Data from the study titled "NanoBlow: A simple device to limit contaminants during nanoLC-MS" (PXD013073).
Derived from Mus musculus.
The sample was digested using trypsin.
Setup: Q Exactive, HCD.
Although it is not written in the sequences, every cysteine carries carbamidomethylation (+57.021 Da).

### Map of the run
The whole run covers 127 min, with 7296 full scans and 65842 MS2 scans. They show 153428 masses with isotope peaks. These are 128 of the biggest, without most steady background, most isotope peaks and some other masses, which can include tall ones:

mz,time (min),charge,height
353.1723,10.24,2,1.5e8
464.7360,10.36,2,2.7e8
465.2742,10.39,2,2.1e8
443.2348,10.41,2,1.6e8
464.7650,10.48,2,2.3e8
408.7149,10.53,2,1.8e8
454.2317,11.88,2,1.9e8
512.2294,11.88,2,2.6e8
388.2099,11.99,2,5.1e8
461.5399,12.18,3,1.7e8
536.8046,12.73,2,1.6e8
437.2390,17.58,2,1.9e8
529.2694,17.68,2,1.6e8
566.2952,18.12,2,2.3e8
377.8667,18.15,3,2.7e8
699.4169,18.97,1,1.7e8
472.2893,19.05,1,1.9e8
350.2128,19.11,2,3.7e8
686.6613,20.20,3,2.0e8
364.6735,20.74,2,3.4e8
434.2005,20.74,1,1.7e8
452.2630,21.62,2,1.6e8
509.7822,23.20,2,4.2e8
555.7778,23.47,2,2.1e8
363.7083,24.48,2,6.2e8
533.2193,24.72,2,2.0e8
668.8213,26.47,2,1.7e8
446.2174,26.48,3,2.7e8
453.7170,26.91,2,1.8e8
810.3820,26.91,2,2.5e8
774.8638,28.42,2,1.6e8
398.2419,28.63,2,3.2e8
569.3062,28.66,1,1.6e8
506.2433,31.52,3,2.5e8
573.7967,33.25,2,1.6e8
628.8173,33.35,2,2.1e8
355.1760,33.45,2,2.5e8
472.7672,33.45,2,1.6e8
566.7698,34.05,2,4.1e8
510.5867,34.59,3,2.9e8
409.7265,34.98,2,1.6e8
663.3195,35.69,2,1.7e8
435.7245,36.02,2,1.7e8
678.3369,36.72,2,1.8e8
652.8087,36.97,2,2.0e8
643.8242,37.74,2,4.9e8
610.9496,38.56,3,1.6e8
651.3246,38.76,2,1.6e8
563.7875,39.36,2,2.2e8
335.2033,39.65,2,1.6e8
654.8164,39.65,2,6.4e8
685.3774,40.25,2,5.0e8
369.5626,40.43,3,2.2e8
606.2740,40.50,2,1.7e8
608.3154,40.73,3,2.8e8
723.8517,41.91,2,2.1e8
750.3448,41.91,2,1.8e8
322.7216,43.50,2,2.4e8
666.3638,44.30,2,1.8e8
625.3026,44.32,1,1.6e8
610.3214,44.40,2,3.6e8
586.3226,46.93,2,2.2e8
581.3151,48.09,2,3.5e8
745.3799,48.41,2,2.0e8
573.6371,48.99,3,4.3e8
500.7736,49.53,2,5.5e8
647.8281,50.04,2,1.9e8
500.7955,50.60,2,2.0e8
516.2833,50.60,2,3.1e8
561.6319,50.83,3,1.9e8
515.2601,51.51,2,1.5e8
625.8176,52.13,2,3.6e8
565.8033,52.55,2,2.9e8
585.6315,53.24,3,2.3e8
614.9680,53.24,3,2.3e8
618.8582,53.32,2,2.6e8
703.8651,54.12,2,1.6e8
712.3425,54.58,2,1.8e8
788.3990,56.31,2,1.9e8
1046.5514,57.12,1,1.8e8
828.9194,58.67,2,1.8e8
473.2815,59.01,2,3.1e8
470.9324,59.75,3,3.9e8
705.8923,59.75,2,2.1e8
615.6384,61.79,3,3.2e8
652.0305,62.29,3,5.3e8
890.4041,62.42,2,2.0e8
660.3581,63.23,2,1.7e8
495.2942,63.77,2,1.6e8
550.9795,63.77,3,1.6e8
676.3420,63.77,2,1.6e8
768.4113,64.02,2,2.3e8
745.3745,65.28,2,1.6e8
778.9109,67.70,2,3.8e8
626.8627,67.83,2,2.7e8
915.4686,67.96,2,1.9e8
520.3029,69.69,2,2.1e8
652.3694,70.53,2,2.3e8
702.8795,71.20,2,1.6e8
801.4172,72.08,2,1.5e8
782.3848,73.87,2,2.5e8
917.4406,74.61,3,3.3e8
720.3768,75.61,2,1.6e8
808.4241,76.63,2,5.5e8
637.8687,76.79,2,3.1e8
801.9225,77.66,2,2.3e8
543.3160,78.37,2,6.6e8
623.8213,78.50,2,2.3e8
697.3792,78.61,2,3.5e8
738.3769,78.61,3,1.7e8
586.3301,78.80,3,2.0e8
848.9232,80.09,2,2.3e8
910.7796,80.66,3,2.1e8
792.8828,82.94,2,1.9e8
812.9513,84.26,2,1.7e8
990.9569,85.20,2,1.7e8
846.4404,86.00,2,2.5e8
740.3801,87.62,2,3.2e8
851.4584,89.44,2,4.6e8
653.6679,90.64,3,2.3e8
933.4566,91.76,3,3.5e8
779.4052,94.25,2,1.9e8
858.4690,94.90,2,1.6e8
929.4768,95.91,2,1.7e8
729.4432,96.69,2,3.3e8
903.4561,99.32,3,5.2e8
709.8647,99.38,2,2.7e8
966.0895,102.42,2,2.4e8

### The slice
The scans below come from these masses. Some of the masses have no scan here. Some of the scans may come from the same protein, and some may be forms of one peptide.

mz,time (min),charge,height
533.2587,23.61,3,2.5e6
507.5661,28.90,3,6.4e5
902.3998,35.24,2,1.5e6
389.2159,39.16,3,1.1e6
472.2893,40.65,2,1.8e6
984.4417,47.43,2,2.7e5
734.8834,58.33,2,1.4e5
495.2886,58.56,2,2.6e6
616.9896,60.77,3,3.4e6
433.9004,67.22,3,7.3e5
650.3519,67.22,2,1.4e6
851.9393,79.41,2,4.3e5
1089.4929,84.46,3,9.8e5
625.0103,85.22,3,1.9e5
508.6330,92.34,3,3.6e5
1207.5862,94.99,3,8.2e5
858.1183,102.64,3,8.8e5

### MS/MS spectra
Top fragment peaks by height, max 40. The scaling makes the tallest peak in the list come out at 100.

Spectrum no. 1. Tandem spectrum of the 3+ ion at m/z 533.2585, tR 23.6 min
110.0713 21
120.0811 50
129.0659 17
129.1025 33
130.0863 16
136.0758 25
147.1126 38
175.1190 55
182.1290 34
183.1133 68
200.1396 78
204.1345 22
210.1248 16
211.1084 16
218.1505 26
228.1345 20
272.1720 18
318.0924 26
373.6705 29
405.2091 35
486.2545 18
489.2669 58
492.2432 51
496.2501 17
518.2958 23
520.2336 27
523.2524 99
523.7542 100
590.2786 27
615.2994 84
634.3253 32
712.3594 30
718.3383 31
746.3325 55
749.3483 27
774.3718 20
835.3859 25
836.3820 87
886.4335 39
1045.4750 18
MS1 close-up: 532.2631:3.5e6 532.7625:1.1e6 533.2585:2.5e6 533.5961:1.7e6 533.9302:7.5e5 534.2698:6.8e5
Best match: GAVSTHAVEPETEDR
Confidence: secure, 99%
From: Erythrocyte membrane protein band 4.1 like 1 (Epb41l1, E9PV14)
Identified fragments: 523.7542 [y9²⁺ isotope]; 523.2524 [y9²⁺]; 200.1396 [a3]; 746.3325 [y6]; 175.1190 [y1]; 373.6705 [y6²⁺]; 520.2336 [y4]; 590.2786 [b12²⁺]; 110.0713 [imm. H]; 228.1345 [b3]; 1045.4750 [y9]; 129.0659 [b2]; 210.1248 [b3-H2O]

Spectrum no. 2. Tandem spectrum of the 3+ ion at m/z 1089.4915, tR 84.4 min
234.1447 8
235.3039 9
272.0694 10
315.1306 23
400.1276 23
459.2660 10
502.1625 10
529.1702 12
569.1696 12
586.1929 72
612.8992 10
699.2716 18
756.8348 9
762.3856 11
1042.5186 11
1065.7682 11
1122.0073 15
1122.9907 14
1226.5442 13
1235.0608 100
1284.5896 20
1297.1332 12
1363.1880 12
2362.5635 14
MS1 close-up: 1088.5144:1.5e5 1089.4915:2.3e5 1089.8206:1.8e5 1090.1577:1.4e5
Best match: CQ[Ammonia-loss]QEGLVPEGSADEERDHWQQFYFLSK
Confidence: outside chance, 30%
Other possibilities: CQQ[Ammonia-loss]EGLVPEGSADEERDHWQQFYFLSK, outside chance, 10%
From: F-box only protein 2 (Fbxo2, Q80UW2), if the peptide is right
Identified fragments (best match): 1235.0608 [y20²⁺]; 586.1929 [b5]; 400.1276 [b3]; 315.1306 [int. QEG]; 1284.5896 [y21²⁺]; 699.2716 [b6]; 1122.0073 [y18²⁺]; 1226.5442 [y20-NH3²⁺]; 529.1702 [b4]; 569.1696 [b5-NH3]; 272.0694 [b2]; 234.1447 [y2]

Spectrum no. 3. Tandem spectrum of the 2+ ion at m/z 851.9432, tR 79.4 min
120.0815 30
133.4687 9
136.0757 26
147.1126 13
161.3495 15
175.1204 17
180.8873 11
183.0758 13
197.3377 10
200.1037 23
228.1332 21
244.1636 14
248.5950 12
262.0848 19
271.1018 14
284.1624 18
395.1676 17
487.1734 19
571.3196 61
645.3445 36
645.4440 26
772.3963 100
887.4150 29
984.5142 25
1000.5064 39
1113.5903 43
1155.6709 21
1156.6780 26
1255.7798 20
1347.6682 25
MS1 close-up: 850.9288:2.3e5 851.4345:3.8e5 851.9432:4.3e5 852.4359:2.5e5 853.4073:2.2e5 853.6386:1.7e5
Best match: GGLQSFLLDPAQTEAR
Confidence: probable, 90%
From: Erythrocyte membrane protein band 4.1 like 1 (Epb41l1, E9PV14)
Identified fragments: 772.3963 [y7]; 1113.5903 [y10]; 1000.5064 [y9]; 120.0815 [imm. F]; 887.4150 [y8]; 1347.6682 [y12]; 200.1037 [int. AQ]; 228.1332 [b3]; 175.1204 [y1]

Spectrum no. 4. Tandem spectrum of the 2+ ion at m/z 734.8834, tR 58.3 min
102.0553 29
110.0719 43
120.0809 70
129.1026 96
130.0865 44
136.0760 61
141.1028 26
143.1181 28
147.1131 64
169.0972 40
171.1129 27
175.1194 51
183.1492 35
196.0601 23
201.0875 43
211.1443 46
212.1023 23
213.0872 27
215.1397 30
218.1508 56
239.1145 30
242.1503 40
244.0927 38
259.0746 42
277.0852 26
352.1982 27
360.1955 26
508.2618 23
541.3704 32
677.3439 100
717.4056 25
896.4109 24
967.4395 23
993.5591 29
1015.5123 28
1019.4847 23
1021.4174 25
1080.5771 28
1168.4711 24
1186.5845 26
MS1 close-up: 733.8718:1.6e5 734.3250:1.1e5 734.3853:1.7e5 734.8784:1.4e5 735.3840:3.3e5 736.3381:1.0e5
Best match: [Gln->pyro-Glu]-QMLTASHTLAVDAK
Confidence: uncertain, 60%
Other possibilities: DPFYEMLAARKK, outside chance, 10%
From: Protein-tyrosine kinase 2-beta (Ptk2b, Q9QVP9), if the peptide is right
Identified fragments (best match): 129.1026 [y1-H2O]; 147.1131 [y1]; 218.1508 [y2]; 130.0865 [y1-NH3]; 110.0719 [imm. H]; 717.4056 [y7]; 1019.4847 [b10-H2O]

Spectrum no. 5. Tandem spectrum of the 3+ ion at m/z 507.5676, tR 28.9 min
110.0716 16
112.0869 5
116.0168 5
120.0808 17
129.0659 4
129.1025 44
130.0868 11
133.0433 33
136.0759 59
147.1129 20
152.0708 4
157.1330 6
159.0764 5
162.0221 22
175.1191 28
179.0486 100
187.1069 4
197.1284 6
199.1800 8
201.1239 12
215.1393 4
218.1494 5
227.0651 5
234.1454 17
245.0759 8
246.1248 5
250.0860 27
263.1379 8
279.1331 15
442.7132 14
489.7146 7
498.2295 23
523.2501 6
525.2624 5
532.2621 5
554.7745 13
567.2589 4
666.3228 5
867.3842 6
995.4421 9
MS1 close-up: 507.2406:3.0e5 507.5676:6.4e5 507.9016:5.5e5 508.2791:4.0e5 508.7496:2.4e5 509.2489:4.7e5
Best match: KDHADVSNQLYAC
Confidence: secure, 99%
From: V-type proton ATPase subunit B, brain isoform (Atp6v1b2, P62814)
Identified fragments: 179.0486 [y1]; 136.0759 [imm. Y]; 133.0433 [imm. C(cam)]; 250.0860 [y2]; 498.2295 [b9²⁺]; 110.0716 [imm. H]; 554.7745 [b10²⁺]; 995.4421 [b9]; 489.7146 [b9-NH3²⁺]; 867.3842 [b8]; 666.3228 [b6]; 567.2589 [b5]; 187.1069 [int. VS]

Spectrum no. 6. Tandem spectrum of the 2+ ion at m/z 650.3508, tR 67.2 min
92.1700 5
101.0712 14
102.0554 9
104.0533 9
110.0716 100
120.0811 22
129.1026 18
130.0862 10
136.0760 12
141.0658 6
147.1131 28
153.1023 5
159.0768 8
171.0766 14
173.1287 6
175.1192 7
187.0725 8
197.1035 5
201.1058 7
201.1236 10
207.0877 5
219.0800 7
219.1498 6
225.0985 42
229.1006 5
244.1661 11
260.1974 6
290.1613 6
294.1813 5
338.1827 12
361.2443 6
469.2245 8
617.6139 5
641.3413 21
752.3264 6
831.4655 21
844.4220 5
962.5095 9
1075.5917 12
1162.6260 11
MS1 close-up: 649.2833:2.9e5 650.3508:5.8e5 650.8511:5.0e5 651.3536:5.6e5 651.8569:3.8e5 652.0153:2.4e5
Best match: HSLMPMLETLK
Confidence: secure, 99%
From: Apolipoprotein A-I (Apoa1, Q00623)
Identified fragments: 110.0716 [imm. H]; 225.0985 [b2]; 147.1131 [y1]; 641.3413 [precursor-H2O²⁺]; 831.4655 [y7]; 129.1026 [y1-H2O]; 338.1827 [b3]; 1075.5917 [y9]; 1162.6260 [y10]; 130.0862 [y1-NH3]; 201.1236 [int. SL]; 104.0533 [imm. M]; 102.0554 [imm. E]; 962.5095 [y8]; 469.2245 [b4]; 201.1058 [int. MP-CO]; 260.1974 [y2]; 361.2443 [y3]; 173.1287 [int. SL-CO]; 197.1035 [a2]; 207.0877 [b2-H2O]; 229.1006 [int. MP]

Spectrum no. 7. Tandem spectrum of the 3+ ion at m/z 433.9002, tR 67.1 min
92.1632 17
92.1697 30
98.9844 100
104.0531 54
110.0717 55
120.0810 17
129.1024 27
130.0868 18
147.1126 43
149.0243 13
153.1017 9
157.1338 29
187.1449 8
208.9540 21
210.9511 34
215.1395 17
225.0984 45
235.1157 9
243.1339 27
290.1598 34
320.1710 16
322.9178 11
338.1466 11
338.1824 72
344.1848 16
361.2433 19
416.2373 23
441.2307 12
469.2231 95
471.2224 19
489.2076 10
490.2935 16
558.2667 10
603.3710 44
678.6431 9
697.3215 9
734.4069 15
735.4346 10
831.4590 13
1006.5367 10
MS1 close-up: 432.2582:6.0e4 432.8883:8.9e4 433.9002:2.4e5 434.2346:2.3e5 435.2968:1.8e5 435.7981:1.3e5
Same neutral mass as scan 6, at another charge and at about the same time. Recurring here: scan 6's b2, b3, b4, y1, y3 and y7.
Best match: HSLMPMLETLK
Confidence: secure, 99%
From: Apolipoprotein A-I (Apoa1, Q00623)
Identified fragments: 469.2231 [b4]; 338.1824 [b3]; 110.0717 [imm. H]; 104.0531 [imm. M]; 225.0984 [b2]; 603.3710 [y5]; 147.1126 [y1]; 243.1339 [int. LE]; 129.1024 [y1-H2O]; 416.2373 [y7²⁺]; 361.2433 [y3]; 130.0868 [y1-NH3]; 215.1395 [int. TL]; 490.2935 [y4]; 320.1710 [b3-H2O]; 344.1848 [int. LET]; 734.4069 [y6]; 831.4590 [y7]; 441.2307 [a4]; 697.3215 [b6]; 235.1157 [b4²⁺]; 187.1449 [int. TL-CO]

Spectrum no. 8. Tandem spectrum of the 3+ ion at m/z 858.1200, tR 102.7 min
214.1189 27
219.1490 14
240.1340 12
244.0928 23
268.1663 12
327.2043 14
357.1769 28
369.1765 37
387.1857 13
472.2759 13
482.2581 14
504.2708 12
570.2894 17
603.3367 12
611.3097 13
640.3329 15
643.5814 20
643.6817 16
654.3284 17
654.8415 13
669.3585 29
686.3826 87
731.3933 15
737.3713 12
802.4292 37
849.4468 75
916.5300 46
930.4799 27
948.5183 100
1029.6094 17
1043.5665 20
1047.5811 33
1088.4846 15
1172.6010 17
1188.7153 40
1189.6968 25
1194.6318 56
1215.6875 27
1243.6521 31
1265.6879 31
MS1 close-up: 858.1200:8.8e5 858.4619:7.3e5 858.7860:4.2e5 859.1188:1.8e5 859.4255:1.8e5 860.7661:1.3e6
Best match: VNIENVADQGPGIAFVVYPEALTR
Confidence: probable, 90%
From: Sodium- and chloride-dependent glycine transporter 2 (Slc6a5, Q761V0)
Identified fragments: 948.5183 [y8]; 686.3826 [y6]; 849.4468 [y7]; 1047.5811 [y9]; 1265.6879 [y11]; 669.3585 [b6]; 357.1769 [int. NIE]; 214.1189 [b2]; 244.0928 [int. EN]; 570.2894 [b5]; 327.2043 [b3]; 268.1663 [int. PGI]

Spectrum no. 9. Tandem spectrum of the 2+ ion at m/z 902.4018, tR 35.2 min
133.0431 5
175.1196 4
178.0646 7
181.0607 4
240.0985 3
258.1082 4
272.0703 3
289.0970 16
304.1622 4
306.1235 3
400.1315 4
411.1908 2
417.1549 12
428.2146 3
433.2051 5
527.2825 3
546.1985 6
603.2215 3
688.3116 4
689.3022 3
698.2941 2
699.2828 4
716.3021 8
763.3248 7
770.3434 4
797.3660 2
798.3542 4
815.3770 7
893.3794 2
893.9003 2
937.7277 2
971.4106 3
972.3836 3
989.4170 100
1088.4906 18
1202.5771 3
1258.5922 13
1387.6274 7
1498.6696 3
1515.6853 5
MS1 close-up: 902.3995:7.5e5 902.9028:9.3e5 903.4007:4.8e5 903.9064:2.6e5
Best match: CQQEGLVPEGSADEER
Confidence: secure, 99%
From: F-box only protein 2 (Fbxo2, Q80UW2)
Identified fragments: 989.4170 [y9]; 1088.4906 [y10]; 289.0970 [b2]; 1258.5922 [y12]; 417.1549 [b3]; 716.3021 [b6]; 1387.6274 [y13]; 815.3770 [b7]; 763.3248 [y7]; 546.1985 [b4]; 433.2051 [y3]; 133.0431 [a1]; 1515.6853 [y14]; 258.1082 [int. QE]; 688.3116 [a6]; 304.1622 [y2]; 175.1196 [y1]; 798.3542 [b7-NH3]; 400.1315 [b3-NH3]; 699.2828 [b6-NH3]; 971.4106 [y9-H2O]; 272.0703 [b2-NH3]; 240.0985 [int. QE-H2O]; 603.2215 [b5]; 972.3836 [y9-NH3]; 1498.6696 [y14-NH3]; 428.2146 [int. QEGL]; 797.3660 [b7-H2O]; 698.2941 [b6-H2O]; 893.3794 [precursor-H2O²⁺]

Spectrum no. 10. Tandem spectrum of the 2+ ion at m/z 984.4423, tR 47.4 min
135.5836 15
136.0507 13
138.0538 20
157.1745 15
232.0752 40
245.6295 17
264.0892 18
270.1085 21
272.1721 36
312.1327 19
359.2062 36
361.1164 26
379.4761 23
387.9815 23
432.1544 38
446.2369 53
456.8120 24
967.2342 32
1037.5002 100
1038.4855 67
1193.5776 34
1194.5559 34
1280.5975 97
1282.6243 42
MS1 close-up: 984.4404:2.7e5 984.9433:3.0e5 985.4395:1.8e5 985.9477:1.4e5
Best match: ACEAQQSGVGFCNLSSPR
Confidence: secure, 99%
From: Sodium- and chloride-dependent glycine transporter 2 (Slc6a5, Q761V0)
Identified fragments: 1037.5002 [y9]; 1280.5975 [y12]; 446.2369 [y4]; 232.0752 [b2]; 432.1544 [b4]; 272.1721 [y2]; 359.2062 [y3]; 1193.5776 [y11]; 361.1164 [b3]

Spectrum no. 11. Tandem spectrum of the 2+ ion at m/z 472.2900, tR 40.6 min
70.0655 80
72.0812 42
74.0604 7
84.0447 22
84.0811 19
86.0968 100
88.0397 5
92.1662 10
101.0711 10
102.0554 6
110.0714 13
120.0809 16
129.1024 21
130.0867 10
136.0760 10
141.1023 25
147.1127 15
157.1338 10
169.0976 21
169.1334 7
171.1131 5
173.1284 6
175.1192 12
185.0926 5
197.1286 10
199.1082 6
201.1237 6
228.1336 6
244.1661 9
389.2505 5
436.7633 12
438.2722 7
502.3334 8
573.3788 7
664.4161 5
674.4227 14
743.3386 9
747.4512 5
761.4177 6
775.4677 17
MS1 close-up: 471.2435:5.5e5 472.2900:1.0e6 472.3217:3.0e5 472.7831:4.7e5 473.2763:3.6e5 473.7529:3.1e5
Best match: APTTALTLR
Confidence: probable, 90%
From: SH3 and multiple ankyrin repeat domains protein 2 (Shank2, Q80Z38)
Identified fragments: 86.0968 [imm. L/I]; 70.0655 [imm. P]; 141.1023 [a2]; 169.0976 [b2]; 775.4677 [y7]; 674.4227 [y6]; 436.7633 [y8²⁺]; 175.1192 [y1]; 502.3334 [y4]; 573.3788 [y5]; 74.0604 [imm. T]; 199.1082 [int. PT]; 171.1131 [int. PT-CO]; 389.2505 [y3]

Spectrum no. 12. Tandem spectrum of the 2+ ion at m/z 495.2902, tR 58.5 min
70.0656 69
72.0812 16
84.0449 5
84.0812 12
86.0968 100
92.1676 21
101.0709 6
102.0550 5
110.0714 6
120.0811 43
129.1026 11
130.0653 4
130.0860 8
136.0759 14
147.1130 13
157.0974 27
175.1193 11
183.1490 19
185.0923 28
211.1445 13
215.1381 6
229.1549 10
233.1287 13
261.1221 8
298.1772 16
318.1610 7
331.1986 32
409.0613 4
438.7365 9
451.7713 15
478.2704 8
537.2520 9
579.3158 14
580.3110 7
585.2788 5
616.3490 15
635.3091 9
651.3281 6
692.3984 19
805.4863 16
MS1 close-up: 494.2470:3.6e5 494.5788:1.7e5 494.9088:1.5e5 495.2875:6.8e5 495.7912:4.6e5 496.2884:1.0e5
Best match: SPLLTFPSK
Confidence: secure, 99%
From: Phosphatidylinositol 4-kinase alpha (Pi4ka, E9Q3L2)
Identified fragments: 86.0968 [imm. L/I]; 70.0656 [imm. P]; 120.0811 [imm. F]; 331.1986 [y3]; 185.0923 [b2]; 157.0974 [a2]; 183.1490 [int. PL-CO]; 692.3984 [y6]; 805.4863 [y7]; 298.1772 [b3]; 451.7713 [y8²⁺]; 579.3158 [y5]; 211.1445 [int. PL]; 147.1130 [y1]; 84.0812 [imm. K-NH3]; 129.1026 [y1-H2O]; 130.0860 [y1-NH3]; 478.2704 [y4]; 215.1381 [int. LT]

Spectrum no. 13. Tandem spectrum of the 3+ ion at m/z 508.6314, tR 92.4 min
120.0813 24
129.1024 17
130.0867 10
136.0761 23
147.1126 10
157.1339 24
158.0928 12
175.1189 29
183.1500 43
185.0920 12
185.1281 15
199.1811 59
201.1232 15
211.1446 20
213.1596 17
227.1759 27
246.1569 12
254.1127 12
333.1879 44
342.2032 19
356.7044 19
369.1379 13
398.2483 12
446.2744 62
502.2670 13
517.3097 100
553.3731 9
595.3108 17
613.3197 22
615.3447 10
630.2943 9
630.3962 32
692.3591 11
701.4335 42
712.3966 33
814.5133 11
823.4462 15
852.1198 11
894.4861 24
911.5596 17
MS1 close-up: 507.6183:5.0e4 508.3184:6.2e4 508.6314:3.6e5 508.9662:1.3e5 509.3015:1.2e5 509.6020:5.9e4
Best match: LLDPSSPLALALSAR
Confidence: secure, 99%
From: SH3 and multiple ankyrin repeat domains protein 2 (Shank2, Q80Z38)
Identified fragments: 517.3097 [y5]; 446.2744 [y4]; 199.1811 [a2]; 333.1879 [y3]; 183.1500 [int. PL-CO]; 701.4335 [y7]; 630.3962 [y6]; 175.1189 [y1]; 227.1759 [b2]; 157.1339 [int. LA-CO]; 894.4861 [b9]; 613.3197 [b6]; 211.1446 [int. PL]; 342.2032 [b3]; 911.5596 [y9]; 595.3108 [b6-H2O]; 823.4462 [b8]; 185.1281 [int. LA]; 201.1232 [int. LS]; 158.0928 [y1-NH3]; 246.1569 [y2]; 185.0920 [int. PS]; 814.5133 [y8]; 692.3591 [b7-H2O]

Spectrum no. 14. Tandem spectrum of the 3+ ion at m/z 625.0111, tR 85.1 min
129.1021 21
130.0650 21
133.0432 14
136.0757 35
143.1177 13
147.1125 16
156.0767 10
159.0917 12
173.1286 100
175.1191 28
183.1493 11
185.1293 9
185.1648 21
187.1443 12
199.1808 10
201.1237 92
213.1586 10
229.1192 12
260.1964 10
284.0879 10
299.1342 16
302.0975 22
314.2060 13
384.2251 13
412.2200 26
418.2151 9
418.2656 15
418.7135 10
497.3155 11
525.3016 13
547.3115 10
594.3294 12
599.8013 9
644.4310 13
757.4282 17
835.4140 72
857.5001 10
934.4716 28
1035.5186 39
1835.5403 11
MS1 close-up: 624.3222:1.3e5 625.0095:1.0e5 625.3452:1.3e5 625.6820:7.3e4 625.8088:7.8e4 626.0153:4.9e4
Best match: SILPSNLLTVCQEGTLK
Confidence: secure, 99%
From: Phosphatidylinositol 4-kinase alpha (Pi4ka, E9Q3L2)
Identified fragments: 173.1286 [a2]; 201.1237 [b2]; 835.4140 [y7]; 1035.5186 [y9]; 934.4716 [y8]; 412.2200 [int. LPSN]; 129.1021 [y1-H2O]; 299.1342 [int. PSN]; 147.1125 [y1]; 418.2656 [y4]; 133.0432 [imm. C(cam)]; 314.2060 [b3]; 525.3016 [int. PSNLL]; 594.3294 [b6-H2O]; 547.3115 [y5]; 260.1964 [y2]

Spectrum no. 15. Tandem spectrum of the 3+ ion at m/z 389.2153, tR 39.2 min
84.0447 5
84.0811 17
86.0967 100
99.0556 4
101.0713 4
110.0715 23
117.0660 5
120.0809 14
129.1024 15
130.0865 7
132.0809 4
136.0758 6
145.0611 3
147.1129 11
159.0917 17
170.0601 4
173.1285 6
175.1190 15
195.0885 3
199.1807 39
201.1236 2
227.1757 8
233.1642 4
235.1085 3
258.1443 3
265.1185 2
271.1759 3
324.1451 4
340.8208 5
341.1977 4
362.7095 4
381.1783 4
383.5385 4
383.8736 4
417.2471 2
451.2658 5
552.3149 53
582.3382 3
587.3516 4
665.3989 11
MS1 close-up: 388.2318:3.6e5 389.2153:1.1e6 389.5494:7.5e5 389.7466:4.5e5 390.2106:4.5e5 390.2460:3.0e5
Best match: GSPSLHAVLER
Confidence: probable, 90%
From: Diacylglycerol lipase-alpha (Dagla, Q6WQJ1)
Identified fragments: 86.0967 [imm. L/I]; 110.0715 [imm. H]; 175.1190 [y1]; 117.0660 [a2]; 84.0447 [imm. E-H2O]; 383.8736 [precursor-NH3³⁺ isotope]; 383.5385 [precursor-NH3³⁺]; 341.1977 [y9³⁺]; 587.3516 [y5]; 362.7095 [y6²⁺]; 145.0611 [b2]; 417.2471 [y3]

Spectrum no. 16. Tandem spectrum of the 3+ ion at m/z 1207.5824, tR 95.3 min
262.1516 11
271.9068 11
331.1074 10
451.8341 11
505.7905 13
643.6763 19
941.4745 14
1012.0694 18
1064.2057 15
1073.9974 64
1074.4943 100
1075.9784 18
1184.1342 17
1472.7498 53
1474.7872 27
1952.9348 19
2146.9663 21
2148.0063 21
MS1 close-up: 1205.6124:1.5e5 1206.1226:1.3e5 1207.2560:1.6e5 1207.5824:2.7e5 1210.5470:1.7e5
Best match: KPAGISNCLPSSFLPPPESFDAVTDSGIEEVDSR as its M+2 isotope
Confidence: uncertain, 60%
From: SH3 and multiple ankyrin repeat domains protein 2 (Shank2, Q80Z38), if the peptide is right
Identified fragments: 1074.4943 [y20²⁺ isotope]; 1073.9974 [y20²⁺]; 1472.7498 [b14]; 2146.9663 [y20]; 941.4745 [b9]; 262.1516 [y2]

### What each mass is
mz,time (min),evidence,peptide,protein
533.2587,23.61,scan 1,GAVSTHAVEPETEDR,Epb41l1
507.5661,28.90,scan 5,KDHADVSNQLYAC,Atp6v1b2
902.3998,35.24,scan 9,CQQEGLVPEGSADEER,Fbxo2
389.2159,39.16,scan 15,GSPSLHAVLER,Dagla
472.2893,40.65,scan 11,APTTALTLR,Shank2
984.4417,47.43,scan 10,ACEAQQSGVGFCNLSSPR,Slc6a5
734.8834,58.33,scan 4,[Gln->pyro-Glu]-QMLTASHTLAVDAK (uncertain),"Ptk2b, if the peptide is right"
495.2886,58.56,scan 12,SPLLTFPSK,Pi4ka
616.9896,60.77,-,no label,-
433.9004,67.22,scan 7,HSLMPMLETLK,Apoa1
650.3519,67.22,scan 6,HSLMPMLETLK,Apoa1
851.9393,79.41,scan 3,GGLQSFLLDPAQTEAR,Epb41l1
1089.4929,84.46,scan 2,CQ[Ammonia-loss]QEGLVPEGSADEERDHWQQFYFLSK (only a guess),"Fbxo2, if the peptide is right"
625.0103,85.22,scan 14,SILPSNLLTVCQEGTLK,Pi4ka
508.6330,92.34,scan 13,LLDPSSPLALALSAR,Shank2
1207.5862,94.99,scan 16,KPAGISNCLPSSFLPPPESFDAVTDSGIEEVDSR as its M+2 isotope (uncertain),"Shank2, if the peptide is right"
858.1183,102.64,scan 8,VNIENVADQGPGIAFVVYPEALTR,Slc6a5

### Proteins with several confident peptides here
- Scans 1 and 3: 2 peptides of Erythrocyte membrane protein band 4.1 like 1 (Epb41l1, E9PV14). These scans cover residues 719-734 and 954-968 of its 1556 residues.
- Scans 8 and 10: 2 peptides of Sodium- and chloride-dependent glycine transporter 2 (Slc6a5, Q761V0). These scans cover residues 71-88 and 535-558 of its 799 residues.
- Scans 11 and 13: 2 peptides of SH3 and multiple ankyrin repeat domains protein 2 (Shank2, Q80Z38). These scans cover residues 361-369 and 834-848 of its 1476 residues. Scan 16 may belong here too.
- Scans 12 and 14: 2 peptides of Phosphatidylinositol 4-kinase alpha (Pi4ka, E9Q3L2). These scans cover residues 239-255 and 833-841 of its 2105 residues.